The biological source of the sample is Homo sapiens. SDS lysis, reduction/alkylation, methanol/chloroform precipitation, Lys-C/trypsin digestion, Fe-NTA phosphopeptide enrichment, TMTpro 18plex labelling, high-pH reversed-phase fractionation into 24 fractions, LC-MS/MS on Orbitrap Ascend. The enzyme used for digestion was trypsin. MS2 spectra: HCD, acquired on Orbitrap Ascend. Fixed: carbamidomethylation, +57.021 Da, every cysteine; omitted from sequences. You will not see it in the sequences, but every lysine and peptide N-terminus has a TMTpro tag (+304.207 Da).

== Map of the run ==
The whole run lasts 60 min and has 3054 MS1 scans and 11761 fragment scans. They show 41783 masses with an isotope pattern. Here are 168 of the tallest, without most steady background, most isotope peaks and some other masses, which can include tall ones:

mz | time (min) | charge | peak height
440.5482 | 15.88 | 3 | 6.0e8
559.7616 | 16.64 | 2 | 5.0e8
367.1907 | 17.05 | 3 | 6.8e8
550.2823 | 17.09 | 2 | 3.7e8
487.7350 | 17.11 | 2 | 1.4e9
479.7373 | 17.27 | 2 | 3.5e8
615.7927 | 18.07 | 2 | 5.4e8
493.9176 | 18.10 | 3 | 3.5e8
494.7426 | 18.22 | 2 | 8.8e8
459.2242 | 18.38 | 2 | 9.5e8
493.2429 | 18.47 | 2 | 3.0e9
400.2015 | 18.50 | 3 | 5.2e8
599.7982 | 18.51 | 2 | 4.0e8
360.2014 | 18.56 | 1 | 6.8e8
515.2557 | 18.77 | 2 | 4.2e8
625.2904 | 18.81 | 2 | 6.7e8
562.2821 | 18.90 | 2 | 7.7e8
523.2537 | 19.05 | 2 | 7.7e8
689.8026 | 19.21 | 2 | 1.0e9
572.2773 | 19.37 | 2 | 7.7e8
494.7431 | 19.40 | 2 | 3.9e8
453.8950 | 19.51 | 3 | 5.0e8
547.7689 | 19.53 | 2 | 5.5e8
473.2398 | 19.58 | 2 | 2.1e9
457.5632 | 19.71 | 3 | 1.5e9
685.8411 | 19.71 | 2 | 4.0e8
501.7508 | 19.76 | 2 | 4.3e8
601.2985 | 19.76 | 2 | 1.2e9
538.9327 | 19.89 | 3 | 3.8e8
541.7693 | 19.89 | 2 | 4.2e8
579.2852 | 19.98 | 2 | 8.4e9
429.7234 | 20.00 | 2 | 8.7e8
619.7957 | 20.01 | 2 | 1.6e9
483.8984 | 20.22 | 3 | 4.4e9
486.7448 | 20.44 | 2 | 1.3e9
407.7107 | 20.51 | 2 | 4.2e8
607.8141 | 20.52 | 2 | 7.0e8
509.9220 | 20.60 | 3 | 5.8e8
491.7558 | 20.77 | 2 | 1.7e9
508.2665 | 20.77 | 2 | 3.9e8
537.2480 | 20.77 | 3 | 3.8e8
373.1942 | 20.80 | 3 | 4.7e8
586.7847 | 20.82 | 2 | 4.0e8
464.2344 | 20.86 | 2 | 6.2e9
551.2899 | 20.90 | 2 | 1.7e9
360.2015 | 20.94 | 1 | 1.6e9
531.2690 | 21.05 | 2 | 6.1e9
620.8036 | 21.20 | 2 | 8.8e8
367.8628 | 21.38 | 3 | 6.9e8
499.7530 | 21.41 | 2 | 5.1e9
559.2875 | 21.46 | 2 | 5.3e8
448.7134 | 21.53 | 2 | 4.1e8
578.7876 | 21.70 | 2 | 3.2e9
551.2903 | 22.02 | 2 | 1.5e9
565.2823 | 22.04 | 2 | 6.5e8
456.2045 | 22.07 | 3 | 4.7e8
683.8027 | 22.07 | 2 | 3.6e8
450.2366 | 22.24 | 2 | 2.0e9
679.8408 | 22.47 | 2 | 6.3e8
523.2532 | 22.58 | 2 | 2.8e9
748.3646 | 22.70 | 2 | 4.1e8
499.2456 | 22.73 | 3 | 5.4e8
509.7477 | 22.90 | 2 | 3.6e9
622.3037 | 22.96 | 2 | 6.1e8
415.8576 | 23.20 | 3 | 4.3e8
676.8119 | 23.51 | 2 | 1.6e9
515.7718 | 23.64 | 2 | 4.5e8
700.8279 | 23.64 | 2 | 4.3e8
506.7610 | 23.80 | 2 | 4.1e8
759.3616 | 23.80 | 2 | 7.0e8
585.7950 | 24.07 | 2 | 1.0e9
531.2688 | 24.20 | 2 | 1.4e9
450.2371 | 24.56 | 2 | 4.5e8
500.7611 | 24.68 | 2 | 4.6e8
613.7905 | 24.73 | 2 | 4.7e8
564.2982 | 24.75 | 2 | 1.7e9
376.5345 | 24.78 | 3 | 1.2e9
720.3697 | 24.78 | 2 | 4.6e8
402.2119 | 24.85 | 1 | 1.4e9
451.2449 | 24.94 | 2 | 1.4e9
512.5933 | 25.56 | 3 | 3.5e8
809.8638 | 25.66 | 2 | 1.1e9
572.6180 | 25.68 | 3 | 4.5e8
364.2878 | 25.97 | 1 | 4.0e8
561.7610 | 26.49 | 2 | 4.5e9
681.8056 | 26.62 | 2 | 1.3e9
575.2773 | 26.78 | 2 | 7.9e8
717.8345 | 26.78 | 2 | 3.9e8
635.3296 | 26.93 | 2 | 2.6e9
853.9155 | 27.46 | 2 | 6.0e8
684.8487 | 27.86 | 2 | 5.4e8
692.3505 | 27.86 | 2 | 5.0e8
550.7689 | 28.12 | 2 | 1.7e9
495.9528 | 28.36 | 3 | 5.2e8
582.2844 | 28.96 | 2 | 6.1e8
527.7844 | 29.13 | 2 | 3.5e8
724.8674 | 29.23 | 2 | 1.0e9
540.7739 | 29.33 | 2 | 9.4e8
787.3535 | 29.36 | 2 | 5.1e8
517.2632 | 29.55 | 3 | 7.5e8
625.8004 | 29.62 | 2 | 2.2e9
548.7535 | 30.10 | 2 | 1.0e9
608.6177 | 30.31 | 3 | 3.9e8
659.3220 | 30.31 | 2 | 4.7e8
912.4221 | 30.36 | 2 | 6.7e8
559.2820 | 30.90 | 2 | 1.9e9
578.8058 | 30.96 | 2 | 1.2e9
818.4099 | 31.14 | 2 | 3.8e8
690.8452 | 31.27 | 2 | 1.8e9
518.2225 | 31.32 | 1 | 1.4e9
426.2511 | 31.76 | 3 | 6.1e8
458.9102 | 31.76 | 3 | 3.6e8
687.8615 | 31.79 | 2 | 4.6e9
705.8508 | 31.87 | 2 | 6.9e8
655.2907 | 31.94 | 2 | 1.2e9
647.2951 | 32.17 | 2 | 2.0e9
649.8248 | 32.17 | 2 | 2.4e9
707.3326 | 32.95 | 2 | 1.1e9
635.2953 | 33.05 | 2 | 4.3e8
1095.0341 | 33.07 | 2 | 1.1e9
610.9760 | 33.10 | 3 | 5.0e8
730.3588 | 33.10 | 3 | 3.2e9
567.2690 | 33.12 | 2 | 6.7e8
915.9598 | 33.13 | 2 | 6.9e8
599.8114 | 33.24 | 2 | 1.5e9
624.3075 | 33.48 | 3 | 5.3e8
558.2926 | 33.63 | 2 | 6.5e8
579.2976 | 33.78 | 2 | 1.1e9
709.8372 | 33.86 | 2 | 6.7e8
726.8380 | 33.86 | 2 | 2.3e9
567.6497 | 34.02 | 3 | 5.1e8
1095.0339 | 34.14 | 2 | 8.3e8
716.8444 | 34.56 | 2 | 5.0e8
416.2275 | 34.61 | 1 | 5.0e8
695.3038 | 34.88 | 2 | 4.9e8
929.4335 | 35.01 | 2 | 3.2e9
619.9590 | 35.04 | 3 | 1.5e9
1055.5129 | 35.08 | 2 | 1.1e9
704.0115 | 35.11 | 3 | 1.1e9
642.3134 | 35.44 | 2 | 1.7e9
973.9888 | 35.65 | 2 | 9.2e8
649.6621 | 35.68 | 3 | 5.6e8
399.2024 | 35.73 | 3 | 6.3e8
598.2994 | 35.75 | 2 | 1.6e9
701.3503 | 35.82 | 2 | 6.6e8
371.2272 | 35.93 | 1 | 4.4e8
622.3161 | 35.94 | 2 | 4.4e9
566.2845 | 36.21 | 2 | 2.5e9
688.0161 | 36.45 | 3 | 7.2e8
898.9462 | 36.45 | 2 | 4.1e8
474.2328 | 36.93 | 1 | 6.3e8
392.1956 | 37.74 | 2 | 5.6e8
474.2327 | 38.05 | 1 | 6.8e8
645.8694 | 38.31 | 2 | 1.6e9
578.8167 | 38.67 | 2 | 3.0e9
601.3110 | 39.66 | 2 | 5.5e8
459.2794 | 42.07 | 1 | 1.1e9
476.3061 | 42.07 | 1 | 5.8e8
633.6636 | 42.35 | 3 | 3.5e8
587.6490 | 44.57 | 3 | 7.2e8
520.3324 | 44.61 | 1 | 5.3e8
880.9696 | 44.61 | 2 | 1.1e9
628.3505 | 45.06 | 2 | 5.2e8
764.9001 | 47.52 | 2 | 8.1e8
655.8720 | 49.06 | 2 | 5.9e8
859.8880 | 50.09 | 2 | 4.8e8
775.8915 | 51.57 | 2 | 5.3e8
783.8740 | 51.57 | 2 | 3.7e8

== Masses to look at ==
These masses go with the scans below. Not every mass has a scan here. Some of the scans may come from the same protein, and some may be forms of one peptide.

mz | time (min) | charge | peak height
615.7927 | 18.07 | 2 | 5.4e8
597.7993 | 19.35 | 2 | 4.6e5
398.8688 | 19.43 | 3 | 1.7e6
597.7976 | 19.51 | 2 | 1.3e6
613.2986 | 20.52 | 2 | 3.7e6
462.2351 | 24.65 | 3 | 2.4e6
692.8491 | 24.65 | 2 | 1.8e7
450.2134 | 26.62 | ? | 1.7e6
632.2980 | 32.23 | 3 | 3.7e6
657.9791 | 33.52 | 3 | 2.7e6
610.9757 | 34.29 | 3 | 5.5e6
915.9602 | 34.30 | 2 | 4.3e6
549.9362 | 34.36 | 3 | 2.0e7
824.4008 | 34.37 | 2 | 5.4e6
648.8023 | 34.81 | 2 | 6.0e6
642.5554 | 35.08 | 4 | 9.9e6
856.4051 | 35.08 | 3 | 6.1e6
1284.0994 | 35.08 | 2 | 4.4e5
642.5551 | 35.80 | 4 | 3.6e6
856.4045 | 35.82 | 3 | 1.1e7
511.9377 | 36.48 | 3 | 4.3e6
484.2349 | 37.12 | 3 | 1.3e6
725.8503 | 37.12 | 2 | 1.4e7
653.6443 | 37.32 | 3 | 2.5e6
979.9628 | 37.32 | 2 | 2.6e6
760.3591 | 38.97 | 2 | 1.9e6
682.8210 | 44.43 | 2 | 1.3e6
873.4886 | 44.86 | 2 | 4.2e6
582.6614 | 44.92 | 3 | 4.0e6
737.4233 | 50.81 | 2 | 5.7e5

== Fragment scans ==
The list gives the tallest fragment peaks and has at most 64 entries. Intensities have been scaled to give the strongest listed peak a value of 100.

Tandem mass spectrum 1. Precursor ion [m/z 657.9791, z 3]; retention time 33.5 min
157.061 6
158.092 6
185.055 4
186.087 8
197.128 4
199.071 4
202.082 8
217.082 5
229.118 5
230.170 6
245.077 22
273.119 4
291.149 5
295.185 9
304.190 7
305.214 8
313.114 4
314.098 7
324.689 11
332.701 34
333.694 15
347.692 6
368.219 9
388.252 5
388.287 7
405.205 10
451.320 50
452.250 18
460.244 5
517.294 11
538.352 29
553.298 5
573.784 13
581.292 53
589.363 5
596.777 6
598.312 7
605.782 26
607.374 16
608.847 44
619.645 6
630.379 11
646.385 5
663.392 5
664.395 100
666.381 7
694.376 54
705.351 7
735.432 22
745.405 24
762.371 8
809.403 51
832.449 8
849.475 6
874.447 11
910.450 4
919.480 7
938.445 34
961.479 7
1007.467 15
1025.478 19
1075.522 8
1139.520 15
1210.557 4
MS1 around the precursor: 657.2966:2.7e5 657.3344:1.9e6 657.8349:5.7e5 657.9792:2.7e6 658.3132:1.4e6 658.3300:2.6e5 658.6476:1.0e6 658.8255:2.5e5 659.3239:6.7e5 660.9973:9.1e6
Assigned peaks: y1 +K 451.320, y2 +S 538.352, y3 +S[+79.9663] 705.351, y4 +G 762.371, b1 +M[+15.9949] 452.250, b2 +E 581.292, b3 +I 694.376, b4 +D 809.403, b5 +E 938.445, b6 +S 1025.478, b7 +N 1139.520, b8 +A 1210.557, y3-98 607.374, y3-98^2 304.190, y4-98 664.395, y4-98^2 332.701, y5-98 735.432, y5-98^2 368.219, y6-98 849.475, b2-64 517.294, b3-64 630.379, b4-64 745.405, b5-64 874.447, b6-64 961.479, b6-18 1007.467, b7-64 1075.522, a2 553.298, a3 666.381, a5 910.450, internal NA-28 158.092, internal NA 186.087, internal ES-18 199.071, internal SN 202.082, internal ES 217.082, internal ID 229.118, internal DE 245.077, internal SNA 273.119, whole tag 305.214
Best candidate: M[+15.9949]EIDESNAGS[+79.9663]SK 95%
Protein: Zinc fingers and homeoboxes protein 1 (ZHX1, Q9UKY1)

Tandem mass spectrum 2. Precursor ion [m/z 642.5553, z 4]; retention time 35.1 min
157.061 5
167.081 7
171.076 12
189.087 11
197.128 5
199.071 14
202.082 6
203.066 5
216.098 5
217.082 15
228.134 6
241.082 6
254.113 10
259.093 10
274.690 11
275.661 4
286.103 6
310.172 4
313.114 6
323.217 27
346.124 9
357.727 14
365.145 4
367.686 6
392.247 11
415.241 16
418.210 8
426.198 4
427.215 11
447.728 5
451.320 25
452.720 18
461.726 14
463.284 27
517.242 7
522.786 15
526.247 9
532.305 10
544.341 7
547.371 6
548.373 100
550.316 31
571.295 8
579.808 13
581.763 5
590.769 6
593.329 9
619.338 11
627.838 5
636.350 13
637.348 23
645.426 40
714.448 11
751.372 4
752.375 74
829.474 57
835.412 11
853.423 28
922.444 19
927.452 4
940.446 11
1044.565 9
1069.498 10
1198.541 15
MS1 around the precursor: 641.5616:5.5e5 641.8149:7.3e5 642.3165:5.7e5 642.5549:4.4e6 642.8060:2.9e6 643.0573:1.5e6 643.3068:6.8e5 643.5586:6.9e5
Assigned peaks: y1 +K 451.320, y2 +P 548.373, y2^2 274.690, y3 +P 645.426, y3^2 323.217, y5 +DS[+79.9663] 927.452, b1 +S 392.247, b2 +A 463.284, b3 +S 550.316, b4 +S 637.348, b5 +D 752.375, b6 +T 853.423, b7 +S 940.446, b8 +E 1069.498, b9 +E 1198.541, y4-98 714.448, y4-98^2 357.727, y5-98 829.474, y5-98^2 415.241, y7-98 1044.565, y7-98^2 522.786, y8-98^2 579.808, y9-98^2 636.350, b3-18 532.305, b4-18 619.338, b6-18 835.412, b7-18 922.444, internal TS-18 171.076, internal TS 189.087, internal DT-18 199.071, internal NS 202.082, internal SD 203.066, internal SQ 216.098, internal DT 217.082, internal LN 228.134, internal EE-18 241.082, internal EE 259.093, internal SEE 346.124
Best candidate: SASSDTSEELNSQDS[+79.9663]PPK 99%
Protein: Na(+)/H(+) exchange regulatory cofactor NHE-RF1 (NHERF1, O14745)

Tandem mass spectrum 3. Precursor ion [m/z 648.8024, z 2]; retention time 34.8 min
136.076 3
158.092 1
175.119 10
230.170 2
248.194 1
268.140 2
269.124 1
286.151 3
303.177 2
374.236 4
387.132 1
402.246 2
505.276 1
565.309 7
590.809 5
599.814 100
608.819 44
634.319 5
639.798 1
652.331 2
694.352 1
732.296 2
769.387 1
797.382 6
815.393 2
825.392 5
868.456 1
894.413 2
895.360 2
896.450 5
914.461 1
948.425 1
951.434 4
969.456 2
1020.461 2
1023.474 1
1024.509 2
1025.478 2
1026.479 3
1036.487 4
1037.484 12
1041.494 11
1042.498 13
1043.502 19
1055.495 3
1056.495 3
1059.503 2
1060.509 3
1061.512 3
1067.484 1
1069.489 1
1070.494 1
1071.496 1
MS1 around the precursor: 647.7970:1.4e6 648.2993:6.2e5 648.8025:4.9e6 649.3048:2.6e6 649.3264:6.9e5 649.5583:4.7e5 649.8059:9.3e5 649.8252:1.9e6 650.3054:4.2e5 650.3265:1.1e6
Assigned peaks: y1 +R 175.119, y2 +Q 303.177, y3 +V 402.246, y4 +Y 565.309, y5 +E 694.352, y6 +M 825.392, b3 +S[+79.9663]ME 732.296, b4 +Y 895.360, y1-17 158.092, y2-17 286.151, b2-98 505.276, b3-98 634.319, b4-98 797.382, b5-98 896.450, b6-98 1024.509, parent-98^2 599.814, parent-18^2 639.798, imm Y 136.076
Best candidate: S[+79.9663]MEYVQR 99%
Protein: Sprouty-related, EVH1 domain-containing protein 1 (SPRED1, Q7Z699)

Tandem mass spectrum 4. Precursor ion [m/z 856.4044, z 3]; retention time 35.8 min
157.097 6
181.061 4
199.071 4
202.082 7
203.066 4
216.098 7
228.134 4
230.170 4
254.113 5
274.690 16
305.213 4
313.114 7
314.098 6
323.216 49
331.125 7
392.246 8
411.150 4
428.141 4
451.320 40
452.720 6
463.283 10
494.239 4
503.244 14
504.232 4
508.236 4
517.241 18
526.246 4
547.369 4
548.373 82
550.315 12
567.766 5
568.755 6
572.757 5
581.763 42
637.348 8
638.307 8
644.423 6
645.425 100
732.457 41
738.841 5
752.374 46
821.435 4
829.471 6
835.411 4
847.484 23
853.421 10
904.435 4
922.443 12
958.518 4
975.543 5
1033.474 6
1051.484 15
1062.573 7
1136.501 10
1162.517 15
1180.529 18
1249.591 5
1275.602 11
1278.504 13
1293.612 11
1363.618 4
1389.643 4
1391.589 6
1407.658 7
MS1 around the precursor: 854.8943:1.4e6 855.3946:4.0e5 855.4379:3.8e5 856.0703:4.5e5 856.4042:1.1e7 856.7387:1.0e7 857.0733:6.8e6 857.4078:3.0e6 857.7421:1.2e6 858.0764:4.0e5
The same neutral mass as scan 2, in a different charge state. A modification may sit on another residue here, which would move the fragments between the two sites. Shared peaks include that scan's b4, b5, b6, y1, y2, y2^2, y3 and y3^2.
Assigned peaks: y1 +K 451.320, y2 +P 548.373, y2^2 274.690, y3 +P 645.425, y3^2 323.216, y4 +S 732.457, y5 +D 847.484, y6 +Q 975.543, y7 +S 1062.573, b1 +S 392.246, b2 +A 463.283, b3 +S 550.315, b4 +S 637.348, b5 +D 752.374, b6 +T 853.421, b9 +S[+79.9663]EE 1278.504, b10 +L 1391.589, y5-18 829.471, y6-17 958.518, b6-18 835.411, b7-98 922.443, b8-98 1051.484, b9-98 1180.529, b10-98 1293.612, b11-98 1407.658, internal NS 202.082, internal SD 203.066, internal SQ 216.098, internal LN 228.134, internal SQD-18 313.114, internal SQD 331.125, whole tag 305.213
Best candidate: SASSDTS[+79.9663]EELNSQDSPPK 98%
Protein: Na(+)/H(+) exchange regulatory cofactor NHE-RF1 (NHERF1, O14745)

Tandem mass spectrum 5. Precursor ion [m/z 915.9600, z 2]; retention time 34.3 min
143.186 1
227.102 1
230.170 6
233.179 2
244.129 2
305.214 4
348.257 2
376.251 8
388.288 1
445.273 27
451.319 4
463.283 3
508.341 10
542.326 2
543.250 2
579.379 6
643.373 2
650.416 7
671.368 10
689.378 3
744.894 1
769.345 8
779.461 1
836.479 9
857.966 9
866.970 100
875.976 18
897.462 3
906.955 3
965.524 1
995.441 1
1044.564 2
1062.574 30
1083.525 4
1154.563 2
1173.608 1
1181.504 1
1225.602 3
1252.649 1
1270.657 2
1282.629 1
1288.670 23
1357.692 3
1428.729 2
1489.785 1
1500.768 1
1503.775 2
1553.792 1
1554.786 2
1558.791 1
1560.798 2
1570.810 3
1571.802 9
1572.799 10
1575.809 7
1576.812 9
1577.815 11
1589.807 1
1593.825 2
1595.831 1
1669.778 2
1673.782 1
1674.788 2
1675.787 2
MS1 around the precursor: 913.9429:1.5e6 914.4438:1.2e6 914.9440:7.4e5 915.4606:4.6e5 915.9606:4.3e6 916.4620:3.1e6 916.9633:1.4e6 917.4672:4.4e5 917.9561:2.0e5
Assigned peaks: y1 +K 451.319, y2 +G 508.341, y3 +A 579.379, y4 +A 650.416, y5 +E 779.461, y6 +G 836.479, y7 +E 965.524, y8 +P 1062.574, y10 +PE 1288.670, b1 +A 376.251, b2 +S[+79.9663] 543.250, b4 +PE 769.345, b6 +PE 995.441, b8 +GE 1181.504, y8-18 1044.564, y9-18 1173.608, y10-18 1270.657, y11-98 1357.692, b2-98 445.273, b3-98 542.326, b4-98 671.368, b6-98 897.462, b8-98 1083.525, b9-98 1154.563, b10-98 1225.602, b11-98 1282.629, a1 348.257, parent-98^2 866.970, parent-18^2 906.955, internal PE 227.102, whole tag 305.214
Best candidate: AS[+79.9663]PEPEGEAAGK 99%
Protein: Interferon regulatory factor 2-binding protein 1 (IRF2BP1, Q8IU81)

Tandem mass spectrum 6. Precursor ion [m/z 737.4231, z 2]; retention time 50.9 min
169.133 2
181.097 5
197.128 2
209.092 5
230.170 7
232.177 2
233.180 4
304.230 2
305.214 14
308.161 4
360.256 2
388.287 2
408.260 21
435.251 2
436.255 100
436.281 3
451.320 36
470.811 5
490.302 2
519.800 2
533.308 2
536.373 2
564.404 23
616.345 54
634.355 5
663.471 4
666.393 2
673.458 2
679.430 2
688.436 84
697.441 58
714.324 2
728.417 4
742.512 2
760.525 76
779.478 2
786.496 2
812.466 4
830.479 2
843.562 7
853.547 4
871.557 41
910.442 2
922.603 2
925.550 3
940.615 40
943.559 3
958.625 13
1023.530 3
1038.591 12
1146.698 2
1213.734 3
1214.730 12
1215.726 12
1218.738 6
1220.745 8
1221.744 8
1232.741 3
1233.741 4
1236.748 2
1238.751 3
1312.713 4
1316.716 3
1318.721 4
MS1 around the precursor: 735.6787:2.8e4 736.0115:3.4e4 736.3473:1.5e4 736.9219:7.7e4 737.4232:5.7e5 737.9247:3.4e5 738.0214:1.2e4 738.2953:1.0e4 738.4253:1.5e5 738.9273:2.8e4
Assigned peaks: y1 +K 451.320, y2 +I 564.404, y3 +V 663.471, y4 +P 760.525, y6 +PT[+79.9663] 1038.591, y6^2 519.800, b1 +M 436.255, b2 +P 533.308, b3 +T[+79.9663] 714.324, b5 +PV 910.442, b6 +I 1023.530, y4-18 742.512, y5-98 843.562, y6-98 940.615, y6-98^2 470.811, b3-98 616.345, b5-98 812.466, b6-98 925.550, a1 408.260, parent-98^2 688.436, parent-18^2 728.417, internal PV-28 169.133, internal PV 197.128, whole tag 305.214
Best candidate: MPT[+79.9663]PVIK 99%
Protein: Fumarate hydratase, mitochondrial (FH, P07954)

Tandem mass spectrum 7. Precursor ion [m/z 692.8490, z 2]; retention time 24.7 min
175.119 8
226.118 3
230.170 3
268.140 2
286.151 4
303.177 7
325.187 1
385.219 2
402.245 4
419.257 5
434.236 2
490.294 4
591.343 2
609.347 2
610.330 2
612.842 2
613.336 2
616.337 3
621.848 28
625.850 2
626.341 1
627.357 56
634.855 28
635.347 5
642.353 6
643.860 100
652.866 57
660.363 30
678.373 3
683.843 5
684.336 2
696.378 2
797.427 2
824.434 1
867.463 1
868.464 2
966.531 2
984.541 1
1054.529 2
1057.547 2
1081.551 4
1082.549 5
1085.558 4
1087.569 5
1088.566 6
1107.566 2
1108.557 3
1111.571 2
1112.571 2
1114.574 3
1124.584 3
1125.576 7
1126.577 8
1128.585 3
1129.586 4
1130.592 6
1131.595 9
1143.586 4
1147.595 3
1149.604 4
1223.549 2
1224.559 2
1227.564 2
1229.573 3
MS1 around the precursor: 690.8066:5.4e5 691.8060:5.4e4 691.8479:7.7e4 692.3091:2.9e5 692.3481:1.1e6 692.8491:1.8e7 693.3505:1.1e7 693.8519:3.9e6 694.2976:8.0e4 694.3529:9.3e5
Assigned peaks: y1 +R 175.119, y2 +Q 303.177, y3 +V 402.245, y5 +PQ 627.357, b1 +N 419.257, b2 +A 490.294, b3 +T 591.343, y2-17 286.151, y3-17 385.219, y5-17 610.330, y6-98 696.378, y7-98 797.427, y8-98 868.464, b4-98 660.363, b7-98 984.541, parent-98^2 643.860, parent-18^2 683.843, parent-17^2 684.336, internal PQ 226.118, internal PQV 325.187
Best candidate: NATS[+79.9663]PQVQR 99%
Protein: Serine/threonine-protein kinase 3 (STK3, Q13188)

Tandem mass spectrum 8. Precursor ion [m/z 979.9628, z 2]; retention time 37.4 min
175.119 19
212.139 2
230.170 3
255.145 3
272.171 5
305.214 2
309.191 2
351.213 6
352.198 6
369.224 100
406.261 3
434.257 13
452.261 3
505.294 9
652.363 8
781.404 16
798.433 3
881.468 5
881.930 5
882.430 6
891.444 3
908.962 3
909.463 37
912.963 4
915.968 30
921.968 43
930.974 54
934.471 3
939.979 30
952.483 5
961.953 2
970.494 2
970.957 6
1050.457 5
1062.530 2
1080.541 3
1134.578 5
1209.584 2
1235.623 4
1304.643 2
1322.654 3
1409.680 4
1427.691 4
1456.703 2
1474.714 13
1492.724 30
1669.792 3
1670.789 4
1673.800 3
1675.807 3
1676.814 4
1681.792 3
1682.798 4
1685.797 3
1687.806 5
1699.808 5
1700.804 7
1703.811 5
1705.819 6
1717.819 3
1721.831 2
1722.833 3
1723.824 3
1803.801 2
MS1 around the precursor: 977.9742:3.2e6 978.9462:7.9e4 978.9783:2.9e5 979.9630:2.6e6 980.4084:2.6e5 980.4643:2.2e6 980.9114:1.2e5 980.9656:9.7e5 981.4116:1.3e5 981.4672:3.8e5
Assigned peaks: y1 +R 175.119, y2 +P 272.171, y3 +P 369.224, y9 1050.457, b1 +E 434.257, b2 +A 505.294, b3 +F 652.363, b4 +E 781.404, b5 +Q 909.463, b7 +PQ 1134.578, b8 +T 1235.623, b9 +S 1322.654, b10 +S 1409.680, y2-17 255.145, y3-18 351.213, y3-17 352.198, y4-98 452.261, y9-98 952.483, y10-98 1080.541, y11-98 1209.584, y13-98 1427.691, b5-18 891.444, b9-18 1304.643, b11-98 1492.724, a1 406.261, a5 881.468, parent-98^2 930.974, parent-18^2 970.957, whole tag 305.214
Best candidate: EAFEQPQTSST[+79.9663]PPR 98%
Protein: Dual specificity mitogen-activated protein kinase kinase 6 (MAP2K6, P52564)

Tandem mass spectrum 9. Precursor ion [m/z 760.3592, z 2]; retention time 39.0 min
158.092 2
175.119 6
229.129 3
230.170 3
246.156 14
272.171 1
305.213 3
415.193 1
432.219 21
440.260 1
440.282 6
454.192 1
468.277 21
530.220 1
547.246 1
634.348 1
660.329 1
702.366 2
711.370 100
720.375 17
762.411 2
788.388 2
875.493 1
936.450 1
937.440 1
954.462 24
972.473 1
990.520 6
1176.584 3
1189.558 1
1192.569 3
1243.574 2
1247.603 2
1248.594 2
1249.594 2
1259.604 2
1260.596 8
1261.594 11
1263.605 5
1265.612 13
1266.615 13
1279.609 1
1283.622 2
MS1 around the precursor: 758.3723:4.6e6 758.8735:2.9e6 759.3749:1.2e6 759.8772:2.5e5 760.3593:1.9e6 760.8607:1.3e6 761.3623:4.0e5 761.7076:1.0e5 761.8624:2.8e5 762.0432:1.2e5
Assigned peaks: y1 +R 175.119, y2 +A 246.156, y4 +GE 432.219, y5 +D 547.246, y6 +L 660.329, y7 +Q 788.388, b1 +Y 468.277, y1-17 158.092, y2-17 229.129, y4-17 415.193, y5-17 530.220, y9-98 954.462, b3-98 634.348, b4-98 762.411, b5-98 875.493, b6-98 990.520, b8-98 1176.584, a1 440.282, parent-98^2 711.370, whole tag 305.213
Best candidate: YPS[+79.9663]QLDGEAR 99%
Protein: USP6 N-terminal-like protein (USP6NL, Q92738)

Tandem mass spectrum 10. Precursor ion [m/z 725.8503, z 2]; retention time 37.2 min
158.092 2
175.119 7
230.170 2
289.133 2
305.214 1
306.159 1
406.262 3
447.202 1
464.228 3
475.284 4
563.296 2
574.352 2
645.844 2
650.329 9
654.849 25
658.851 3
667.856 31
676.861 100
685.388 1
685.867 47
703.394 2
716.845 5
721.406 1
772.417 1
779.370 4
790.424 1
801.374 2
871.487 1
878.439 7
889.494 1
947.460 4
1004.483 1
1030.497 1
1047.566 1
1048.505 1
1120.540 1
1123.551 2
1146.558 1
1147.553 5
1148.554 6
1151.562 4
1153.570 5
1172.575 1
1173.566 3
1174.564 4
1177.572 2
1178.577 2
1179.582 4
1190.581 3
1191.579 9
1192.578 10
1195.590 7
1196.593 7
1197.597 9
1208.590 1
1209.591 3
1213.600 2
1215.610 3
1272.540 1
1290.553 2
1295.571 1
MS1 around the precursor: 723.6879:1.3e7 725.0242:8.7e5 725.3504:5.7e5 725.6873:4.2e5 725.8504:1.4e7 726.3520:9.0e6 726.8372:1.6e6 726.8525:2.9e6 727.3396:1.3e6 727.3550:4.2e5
Assigned peaks: y1 +R 175.119, y2 +M 306.159, y4 +GT 464.228, y5 +V 563.296, y6 +S 650.329, y7 +E 779.370, y8 +V 878.439, b1 +T 406.262, b4 +S[+79.9663]VE 801.374, y1-17 158.092, y2-17 289.133, y4-17 447.202, y9-98 947.460, b2-98 475.284, b3-98 574.352, b4-98 703.394, b5-98 790.424, b6-98 889.494, b8-98 1047.566, parent-98^2 676.861, parent-18^2 716.845, whole tag 305.214
Best candidate: TS[+79.9663]VESVGTMR 99%
Protein: Serine/threonine-protein kinase 3 (STK3, Q13188)

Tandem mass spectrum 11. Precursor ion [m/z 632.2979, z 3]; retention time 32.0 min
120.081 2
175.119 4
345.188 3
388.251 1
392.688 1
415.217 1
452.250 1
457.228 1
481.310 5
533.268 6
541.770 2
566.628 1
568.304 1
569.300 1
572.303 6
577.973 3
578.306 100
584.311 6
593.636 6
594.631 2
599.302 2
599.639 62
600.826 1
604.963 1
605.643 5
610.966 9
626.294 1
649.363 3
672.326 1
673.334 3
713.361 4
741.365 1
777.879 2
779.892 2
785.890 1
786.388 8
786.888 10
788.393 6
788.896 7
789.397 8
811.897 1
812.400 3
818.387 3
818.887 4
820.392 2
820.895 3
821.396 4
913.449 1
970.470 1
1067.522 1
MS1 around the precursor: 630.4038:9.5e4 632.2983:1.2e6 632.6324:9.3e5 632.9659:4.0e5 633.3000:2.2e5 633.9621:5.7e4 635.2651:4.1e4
Assigned peaks: y1 +R 175.119, y5 533.268, y6^2 +R 345.188, b1 +M[+15.9949] 452.250, b4 +FGG 713.361, y8-98^2 415.217, y14-98^2 673.334, b4-64 649.363, b14-98^2 811.897, parent-98^3 599.639, parent-64^3 610.966, parent-18^3 626.294, imm F 120.081
Best candidate: M[+15.9949]FGGPGTAS[+79.9663]RPSSSR 80%
Protein: Vimentin (VIM, P08670), if the peptide is right

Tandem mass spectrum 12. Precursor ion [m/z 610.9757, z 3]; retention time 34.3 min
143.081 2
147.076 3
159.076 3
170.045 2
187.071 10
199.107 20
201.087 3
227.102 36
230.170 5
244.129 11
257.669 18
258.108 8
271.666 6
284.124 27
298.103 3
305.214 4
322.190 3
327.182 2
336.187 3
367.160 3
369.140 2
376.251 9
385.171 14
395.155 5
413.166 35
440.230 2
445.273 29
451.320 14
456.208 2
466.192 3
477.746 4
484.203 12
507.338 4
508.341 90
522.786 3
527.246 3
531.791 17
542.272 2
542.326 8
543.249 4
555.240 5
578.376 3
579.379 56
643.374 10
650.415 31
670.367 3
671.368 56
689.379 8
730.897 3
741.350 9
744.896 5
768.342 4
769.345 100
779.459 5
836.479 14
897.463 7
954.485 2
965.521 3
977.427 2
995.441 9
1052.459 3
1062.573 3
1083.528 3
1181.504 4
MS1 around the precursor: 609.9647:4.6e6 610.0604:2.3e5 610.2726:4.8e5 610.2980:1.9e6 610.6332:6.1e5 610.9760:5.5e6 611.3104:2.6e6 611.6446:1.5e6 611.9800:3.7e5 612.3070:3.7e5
The same neutral mass as scan 5, at another charge and at about the same time. The peaks in common include scan 5's y1, y2, y3, y4, y5, y6, y7 and y8.
Assigned peaks: y1 +K 451.320, y2 +G 508.341, y3 +A 579.379, y4 +A 650.415, y5 +E 779.459, y6 +G 836.479, y7 +E 965.521, y8 +P 1062.573, y8^2 531.791, b1 +A 376.251, b2 +S[+79.9663] 543.249, b4 +PE 769.345, b6 +PE 995.441, b7 +G 1052.459, b8 +E 1181.504, y8-18^2 522.786, b2-98 445.273, b3-98 542.326, b4-98 671.368, b6-98 897.463, b6-18 977.427, b7-98 954.485, b8-98 1083.528, a4 741.350, internal AA 143.081, internal EG-28 159.076, internal EG 187.071, internal PE-28 199.107, internal EA 201.087, internal PE 227.102, internal GEA 258.108, internal PEG 284.124, internal EPEG 413.166, internal PEGEA 484.203, internal PEGEAA 555.240, whole tag 305.214
Best candidate: AS[+79.9663]PEPEGEAAGK 99%
Protein: Interferon regulatory factor 2-binding protein 1 (IRF2BP1, Q8IU81)

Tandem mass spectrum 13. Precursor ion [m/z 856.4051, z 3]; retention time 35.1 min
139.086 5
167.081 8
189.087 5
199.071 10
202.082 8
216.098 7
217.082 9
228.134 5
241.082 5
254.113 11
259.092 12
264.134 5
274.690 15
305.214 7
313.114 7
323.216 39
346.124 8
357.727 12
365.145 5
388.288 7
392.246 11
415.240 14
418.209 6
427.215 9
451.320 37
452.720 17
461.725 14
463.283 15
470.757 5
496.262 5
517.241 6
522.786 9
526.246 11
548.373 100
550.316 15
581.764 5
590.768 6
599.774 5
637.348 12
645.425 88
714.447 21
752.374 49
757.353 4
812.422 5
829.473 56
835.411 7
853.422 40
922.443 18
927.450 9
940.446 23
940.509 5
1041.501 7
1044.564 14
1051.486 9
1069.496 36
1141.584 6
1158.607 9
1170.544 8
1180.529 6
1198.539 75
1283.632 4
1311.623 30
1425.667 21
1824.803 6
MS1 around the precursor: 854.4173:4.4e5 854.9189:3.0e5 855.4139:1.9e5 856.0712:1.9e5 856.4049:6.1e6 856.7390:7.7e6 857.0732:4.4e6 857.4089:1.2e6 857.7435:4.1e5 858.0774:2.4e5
The same neutral mass as scan 2, at another charge and at about the same time. The peaks in common include that scan's b8, b9, y1, y2, y2^2, y3, y3^2 and y5.
Assigned peaks: y1 +K 451.320, y2 +P 548.373, y2^2 274.690, y3 +P 645.425, y3^2 323.216, y4 +S[+79.9663] 812.422, y5 +D 927.450, b1 +S 392.246, b2 +A 463.283, b3 +S 550.316, b4 +S 637.348, b5 +D 752.374, b6 +T 853.422, b7 +S 940.446, b8 +E 1069.496, b9 +E 1198.539, b10 +L 1311.623, b11 +N 1425.667, y4-98 714.447, y4-98^2 357.727, y5-98 829.473, y5-98^2 415.240, y7-98 1044.564, y7-98^2 522.786, y8-98 1158.607, b6-18 835.411, b7-18 922.443, b8-18 1051.486, b9-18 1180.529, b15-98 1824.803, a8 1041.501, a9 1170.544, a10 1283.632, internal TS 189.087, internal DT-18 199.071, internal NS 202.082, internal SQ 216.098, internal DT 217.082, internal LN 228.134, internal EE-18 241.082, internal EE 259.092, internal SEE 346.124, whole tag 305.214
Best candidate: SASSDTSEELNSQDS[+79.9663]PPK 99%
Protein: Na(+)/H(+) exchange regulatory cofactor NHE-RF1 (NHERF1, O14745)

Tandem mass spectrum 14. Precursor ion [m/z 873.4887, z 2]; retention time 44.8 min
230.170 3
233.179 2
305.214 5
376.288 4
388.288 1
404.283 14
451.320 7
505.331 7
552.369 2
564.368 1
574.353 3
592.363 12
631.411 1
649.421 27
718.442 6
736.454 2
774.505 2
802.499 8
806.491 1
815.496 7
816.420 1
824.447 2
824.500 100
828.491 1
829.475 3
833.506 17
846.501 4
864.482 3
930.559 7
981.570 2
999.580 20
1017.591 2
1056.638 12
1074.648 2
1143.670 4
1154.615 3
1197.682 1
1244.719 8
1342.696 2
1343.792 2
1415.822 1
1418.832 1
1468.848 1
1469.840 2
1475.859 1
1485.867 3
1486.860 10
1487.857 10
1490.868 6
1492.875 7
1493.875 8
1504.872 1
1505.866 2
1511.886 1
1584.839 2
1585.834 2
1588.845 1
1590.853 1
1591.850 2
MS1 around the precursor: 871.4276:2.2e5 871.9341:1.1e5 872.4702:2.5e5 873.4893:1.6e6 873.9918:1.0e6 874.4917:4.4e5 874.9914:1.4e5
Assigned peaks: y1 +K 451.320, y2 +T 552.369, y3 +P 649.421, y4 +S[+79.9663] 816.420, y7 +PLQ 1154.615, y9 +TS 1342.696, b1 +V 404.283, b2 +T 505.331, b3 +S 592.363, b5 +PL 802.499, b6 +Q 930.559, y3-18 631.411, y4-98 718.442, y5-98 846.501, y7-98 1056.638, y8-98 1143.670, y9-98 1244.719, b3-18 574.353, b7-98 999.580, b9-98 1197.682, a1 376.288, a3 564.368, a5 774.505, parent-98^2 824.500, parent-18^2 864.482, whole tag 305.214
Best candidate: VTSPLQS[+79.9663]PTK 99%
Protein: Pleckstrin homology domain-containing family A member 7 (PLEKHA7, Q6IQ23)

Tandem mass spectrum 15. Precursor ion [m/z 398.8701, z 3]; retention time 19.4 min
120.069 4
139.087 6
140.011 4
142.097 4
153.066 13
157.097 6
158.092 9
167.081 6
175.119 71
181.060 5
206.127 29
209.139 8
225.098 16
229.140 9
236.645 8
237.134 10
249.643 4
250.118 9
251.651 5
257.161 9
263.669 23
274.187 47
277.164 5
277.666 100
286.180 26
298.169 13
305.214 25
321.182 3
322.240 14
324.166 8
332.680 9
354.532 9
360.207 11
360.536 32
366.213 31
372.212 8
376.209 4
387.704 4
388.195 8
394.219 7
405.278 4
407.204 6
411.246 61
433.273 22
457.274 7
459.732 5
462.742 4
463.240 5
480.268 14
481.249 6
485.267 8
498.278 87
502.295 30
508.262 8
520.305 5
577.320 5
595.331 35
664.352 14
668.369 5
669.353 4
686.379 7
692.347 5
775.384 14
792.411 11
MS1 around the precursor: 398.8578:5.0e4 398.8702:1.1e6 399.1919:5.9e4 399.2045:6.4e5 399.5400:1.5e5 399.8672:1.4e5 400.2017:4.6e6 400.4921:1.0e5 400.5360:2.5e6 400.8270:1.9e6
Assigned peaks: y1 +R 175.119, y2 +V 274.187, y3 +H 411.246, y3^2 206.127, y4 +S 498.278, y4^2 249.643, y5 +P 595.331, y5^2 298.169, b1 +Q 433.273, y1-17 158.092, y2-17 257.161, y3-17 394.219, y4-18 480.268, y4-17 481.249, y5-18 577.320, y6-98 664.352, y6-98^2 332.680, b2-98 502.295, b4-98 686.379, a1 405.278, parent-98^3 366.213, internal HV-28 209.139, internal SH 225.098, internal HV 237.134, internal SHV 324.166, whole tag 305.214
Best candidate: QS[+79.9663]PSHVR 99%
Protein: Hornerin (HRNR, Q86YZ3), a common contaminant

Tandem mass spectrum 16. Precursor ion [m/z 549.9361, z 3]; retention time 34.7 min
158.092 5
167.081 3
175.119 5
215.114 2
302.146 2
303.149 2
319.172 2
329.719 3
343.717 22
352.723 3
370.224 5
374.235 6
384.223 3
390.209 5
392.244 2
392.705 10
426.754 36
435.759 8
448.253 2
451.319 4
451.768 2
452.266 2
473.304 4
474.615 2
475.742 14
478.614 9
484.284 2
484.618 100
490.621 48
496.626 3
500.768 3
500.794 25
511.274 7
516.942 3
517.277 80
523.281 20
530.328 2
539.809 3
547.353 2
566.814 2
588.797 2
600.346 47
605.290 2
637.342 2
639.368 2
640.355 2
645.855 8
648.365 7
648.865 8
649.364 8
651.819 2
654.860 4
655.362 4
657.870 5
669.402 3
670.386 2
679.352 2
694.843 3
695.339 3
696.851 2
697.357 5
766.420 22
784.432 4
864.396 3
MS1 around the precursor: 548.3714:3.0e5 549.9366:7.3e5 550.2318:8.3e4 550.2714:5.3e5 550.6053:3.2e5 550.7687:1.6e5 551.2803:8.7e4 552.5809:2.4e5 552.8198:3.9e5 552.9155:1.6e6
Assigned peaks: y1 +R 175.119, y3 +SG 319.172, y4 +A 390.209, y6 +PL 600.346, y8 +PS[+79.9663] 864.396, y11^2 +VGR 588.797, b4^2 392.705, y1-17 158.092, y2-17 215.114, y3-17 302.146, y8-98 766.420, y11-98^2 539.809, b2-98 473.304, b3-98 530.328, b4-98^2 343.717, b5-98^2 392.244, b6-98^2 475.742, parent-98^3 517.277
Best candidate: S[+79.9663]VGRPS[+79.9663]PLASGR 99%
Protein: USP6 N-terminal-like protein (USP6NL, Q92738)

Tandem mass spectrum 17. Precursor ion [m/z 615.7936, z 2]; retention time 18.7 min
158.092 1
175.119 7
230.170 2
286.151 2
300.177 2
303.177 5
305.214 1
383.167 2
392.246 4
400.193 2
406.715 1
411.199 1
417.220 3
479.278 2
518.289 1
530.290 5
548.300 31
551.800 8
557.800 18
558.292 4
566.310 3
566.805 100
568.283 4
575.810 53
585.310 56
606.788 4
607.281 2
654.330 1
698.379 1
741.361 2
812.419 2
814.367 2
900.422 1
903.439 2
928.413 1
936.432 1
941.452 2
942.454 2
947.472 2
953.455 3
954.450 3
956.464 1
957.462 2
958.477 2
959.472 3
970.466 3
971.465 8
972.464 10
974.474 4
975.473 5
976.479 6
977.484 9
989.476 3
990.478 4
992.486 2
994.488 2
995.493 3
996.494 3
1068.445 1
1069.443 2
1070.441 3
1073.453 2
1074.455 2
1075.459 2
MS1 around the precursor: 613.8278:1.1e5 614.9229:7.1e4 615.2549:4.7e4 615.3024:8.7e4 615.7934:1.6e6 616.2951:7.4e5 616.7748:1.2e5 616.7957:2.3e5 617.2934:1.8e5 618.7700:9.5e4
Assigned peaks: y1 +R 175.119, y2 +Q 303.177, y3 +N 417.220, y5 +PA 585.310, b1 +S 392.246, b2 +S 479.278, b5 +S[+79.9663]PA 814.367, b6 +N 928.413, y1-17 158.092, y2-17 286.151, y3-17 400.193, y5-17 568.283, y6-98 654.330, y7-98 741.361, b3-98 548.300, parent-98^2 566.805, parent-18^2 606.788, parent-17^2 607.281, internal PANQ 411.199, whole tag 305.214
Best candidate: SSS[+79.9663]PANQR 99%
Protein: YEATS domain-containing protein 2 (YEATS2, Q9ULM3)

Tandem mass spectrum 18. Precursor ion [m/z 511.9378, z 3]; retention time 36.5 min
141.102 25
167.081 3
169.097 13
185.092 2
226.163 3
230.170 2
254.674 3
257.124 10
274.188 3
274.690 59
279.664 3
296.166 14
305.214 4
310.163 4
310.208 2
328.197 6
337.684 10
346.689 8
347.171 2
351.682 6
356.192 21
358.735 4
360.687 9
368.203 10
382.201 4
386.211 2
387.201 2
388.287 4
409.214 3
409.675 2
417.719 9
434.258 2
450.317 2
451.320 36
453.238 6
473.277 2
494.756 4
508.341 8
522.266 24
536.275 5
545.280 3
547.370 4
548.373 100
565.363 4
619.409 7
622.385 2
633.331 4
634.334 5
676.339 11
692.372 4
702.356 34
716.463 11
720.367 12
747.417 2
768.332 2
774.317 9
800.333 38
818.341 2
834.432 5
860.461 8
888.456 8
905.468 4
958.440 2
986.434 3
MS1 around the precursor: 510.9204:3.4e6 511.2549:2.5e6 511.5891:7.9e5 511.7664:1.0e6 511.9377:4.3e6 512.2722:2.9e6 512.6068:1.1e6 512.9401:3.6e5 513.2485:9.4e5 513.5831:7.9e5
Assigned peaks: none
Best candidate: no reliable match

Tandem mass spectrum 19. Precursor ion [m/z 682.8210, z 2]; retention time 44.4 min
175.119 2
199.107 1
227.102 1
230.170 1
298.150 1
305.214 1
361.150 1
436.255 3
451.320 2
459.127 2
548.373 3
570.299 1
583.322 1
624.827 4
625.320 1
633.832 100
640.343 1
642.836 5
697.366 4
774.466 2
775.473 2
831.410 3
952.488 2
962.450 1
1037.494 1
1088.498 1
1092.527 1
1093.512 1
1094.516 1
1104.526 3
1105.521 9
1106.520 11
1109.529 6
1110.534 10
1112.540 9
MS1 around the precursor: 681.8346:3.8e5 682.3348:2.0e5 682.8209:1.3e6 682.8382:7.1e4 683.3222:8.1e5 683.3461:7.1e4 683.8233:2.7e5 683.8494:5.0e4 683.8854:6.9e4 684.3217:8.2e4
Assigned peaks: y1 +R 175.119, b1 +M 436.255, b2 +F 583.322, b3 +G 640.343, b4 +G 697.366, b7 +PGT 952.488, y6-98 570.299, y9-98 831.410, parent-98^2 633.832, whole tag 305.214
Best candidate: MFGGPGTAS[+79.9663]R 80%
Protein: Vimentin (VIM, P08670), if the peptide is right

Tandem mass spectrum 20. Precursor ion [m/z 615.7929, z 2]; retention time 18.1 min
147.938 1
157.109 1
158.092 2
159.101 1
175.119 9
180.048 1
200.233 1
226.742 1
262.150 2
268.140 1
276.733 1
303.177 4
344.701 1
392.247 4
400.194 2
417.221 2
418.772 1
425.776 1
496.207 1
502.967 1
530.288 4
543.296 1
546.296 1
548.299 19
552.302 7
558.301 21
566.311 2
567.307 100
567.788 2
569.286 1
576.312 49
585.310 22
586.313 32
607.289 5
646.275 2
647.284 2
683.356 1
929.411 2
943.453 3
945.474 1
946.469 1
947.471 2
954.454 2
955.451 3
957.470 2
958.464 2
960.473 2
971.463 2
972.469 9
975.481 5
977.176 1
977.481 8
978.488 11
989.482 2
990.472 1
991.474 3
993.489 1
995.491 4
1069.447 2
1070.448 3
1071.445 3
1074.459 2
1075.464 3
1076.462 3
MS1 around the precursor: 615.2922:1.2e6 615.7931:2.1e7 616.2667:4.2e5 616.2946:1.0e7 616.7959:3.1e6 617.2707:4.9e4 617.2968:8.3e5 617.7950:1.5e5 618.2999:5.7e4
The same precursor as scan 17. Shared peaks include that scan's b1, y1, y2, y3 and y5.
Assigned peaks: y1 +R 175.119, y2 +Q 303.177, y3 +N 417.221, y5 +PA 585.310, b1 +S 392.247, b3 +SS[+79.9663] 646.275, y1-18 157.109, y1-17 158.092, y3-17 400.194, b3-98 548.299
Best candidate: SSS[+79.9663]PANQR 85% / SS[+79.9663]SPANQR 10%
Same sequence; the site is what is uncertain.
Protein: YEATS domain-containing protein 2 (YEATS2, Q9ULM3)

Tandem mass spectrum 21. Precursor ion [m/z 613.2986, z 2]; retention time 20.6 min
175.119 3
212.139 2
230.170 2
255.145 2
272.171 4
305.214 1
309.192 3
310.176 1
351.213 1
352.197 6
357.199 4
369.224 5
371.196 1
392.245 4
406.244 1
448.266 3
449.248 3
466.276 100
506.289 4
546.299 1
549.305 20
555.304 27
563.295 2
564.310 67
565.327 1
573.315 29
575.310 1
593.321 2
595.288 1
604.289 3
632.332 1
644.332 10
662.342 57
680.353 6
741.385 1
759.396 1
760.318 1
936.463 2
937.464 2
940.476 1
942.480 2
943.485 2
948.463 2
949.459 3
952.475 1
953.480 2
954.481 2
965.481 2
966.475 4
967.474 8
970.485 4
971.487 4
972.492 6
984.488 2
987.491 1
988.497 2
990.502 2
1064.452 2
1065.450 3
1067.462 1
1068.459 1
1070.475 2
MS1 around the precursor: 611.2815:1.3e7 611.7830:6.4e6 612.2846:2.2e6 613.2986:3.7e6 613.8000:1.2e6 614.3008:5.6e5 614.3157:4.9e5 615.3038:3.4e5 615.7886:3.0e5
Assigned peaks: y1 +R 175.119, y2 +P 272.171, y3 +P 369.224, y4 +P 466.276, b1 +S 392.245, b3 +GG 506.289, b4 +S 593.321, b5 +S[+79.9663] 760.318, y2-17 255.145, y3-18 351.213, y3-17 352.197, y4-18 448.266, y4-17 449.248, b4-18 575.310, b5-98 662.342, b6-98 759.396, a4 565.327, parent-98^2 564.310, parent-18^2 604.289, whole tag 305.214
Best candidate: SGGSS[+79.9663]PPPR 99%
Protein: Pleckstrin homology domain-containing family A member 7 (PLEKHA7, Q6IQ23)

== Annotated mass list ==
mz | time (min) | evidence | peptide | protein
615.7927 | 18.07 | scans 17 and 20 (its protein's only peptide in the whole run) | SSS[+79.9663]PANQR | YEATS2 (rests on one peptide)
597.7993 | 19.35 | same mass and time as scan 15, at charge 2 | QS[+79.9663]PSHVR | HRNR, a contaminant
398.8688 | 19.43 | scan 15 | QS[+79.9663]PSHVR | HRNR, a contaminant
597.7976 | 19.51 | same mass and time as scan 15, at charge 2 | QS[+79.9663]PSHVR | HRNR, a contaminant
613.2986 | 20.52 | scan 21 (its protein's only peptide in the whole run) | SGGSS[+79.9663]PPPR | PLEKHA7 (rests on one peptide)
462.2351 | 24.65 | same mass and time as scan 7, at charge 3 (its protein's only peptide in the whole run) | NATS[+79.9663]PQVQR | STK3 (rests on one peptide)
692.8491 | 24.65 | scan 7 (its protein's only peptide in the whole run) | NATS[+79.9663]PQVQR | STK3 (rests on one peptide)
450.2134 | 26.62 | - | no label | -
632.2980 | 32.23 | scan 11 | M[+15.9949]FGGPGTAS[+79.9663]RPSSSR (uncertain) | VIM, if the peptide is right
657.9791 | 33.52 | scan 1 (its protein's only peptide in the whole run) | M[+15.9949]EIDESNAGS[+79.9663]SK | ZHX1 (rests on one peptide)
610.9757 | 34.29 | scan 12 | AS[+79.9663]PEPEGEAAGK | IRF2BP1
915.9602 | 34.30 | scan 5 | AS[+79.9663]PEPEGEAAGK | IRF2BP1
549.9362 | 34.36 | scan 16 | S[+79.9663]VGRPS[+79.9663]PLASGR | USP6NL
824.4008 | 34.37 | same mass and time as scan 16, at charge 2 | S[+79.9663]VGRPS[+79.9663]PLASGR | USP6NL
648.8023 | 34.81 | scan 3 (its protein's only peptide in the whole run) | S[+79.9663]MEYVQR | SPRED1 (rests on one peptide)
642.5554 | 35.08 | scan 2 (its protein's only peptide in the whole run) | SASSDTSEELNSQDS[+79.9663]PPK | NHERF1 (rests on one peptide)
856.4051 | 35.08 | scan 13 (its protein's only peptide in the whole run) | SASSDTSEELNSQDS[+79.9663]PPK | NHERF1 (rests on one peptide)
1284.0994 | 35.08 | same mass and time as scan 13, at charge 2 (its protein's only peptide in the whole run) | SASSDTSEELNSQDS[+79.9663]PPK | NHERF1 (rests on one peptide)
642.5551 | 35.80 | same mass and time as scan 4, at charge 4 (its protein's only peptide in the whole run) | SASSDTS[+79.9663]EELNSQDSPPK | NHERF1 (rests on one peptide)
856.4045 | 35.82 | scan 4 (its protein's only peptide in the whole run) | SASSDTS[+79.9663]EELNSQDSPPK | NHERF1 (rests on one peptide)
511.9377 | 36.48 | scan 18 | no label | -
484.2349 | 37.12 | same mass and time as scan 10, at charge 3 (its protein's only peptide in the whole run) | TS[+79.9663]VESVGTMR | STK3 (rests on one peptide)
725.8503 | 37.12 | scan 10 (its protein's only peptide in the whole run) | TS[+79.9663]VESVGTMR | STK3 (rests on one peptide)
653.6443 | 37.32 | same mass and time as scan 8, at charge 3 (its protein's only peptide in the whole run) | EAFEQPQTSST[+79.9663]PPR | MAP2K6 (rests on one peptide)
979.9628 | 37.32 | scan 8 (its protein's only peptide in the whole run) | EAFEQPQTSST[+79.9663]PPR | MAP2K6 (rests on one peptide)
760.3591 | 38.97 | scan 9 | YPS[+79.9663]QLDGEAR | USP6NL
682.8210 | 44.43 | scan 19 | MFGGPGTAS[+79.9663]R (uncertain) | VIM, if the peptide is right
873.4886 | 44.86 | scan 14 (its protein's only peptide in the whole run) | VTSPLQS[+79.9663]PTK | PLEKHA7 (rests on one peptide)
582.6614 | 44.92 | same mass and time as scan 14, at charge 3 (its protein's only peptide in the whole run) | VTSPLQS[+79.9663]PTK | PLEKHA7 (rests on one peptide)
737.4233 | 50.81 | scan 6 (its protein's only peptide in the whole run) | MPT[+79.9663]PVIK | FH (rests on one peptide)

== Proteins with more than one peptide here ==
- Scans 7 and 10: 2 peptides of Serine/threonine-protein kinase 3 (STK3, Q13188). These scans cover residues 329-338 and 382-390 of its 491 residues.
- Scans 9 and 16: 2 peptides of USP6 N-terminal-like protein (USP6NL, Q92738). These scans cover residues 391-402 and 615-624 of its 828 residues.
- Scans 14 and 21: 2 peptides of Pleckstrin homology domain-containing family A member 7 (PLEKHA7, Q6IQ23). These scans cover residues 481-489 and 901-910 of its 1121 residues.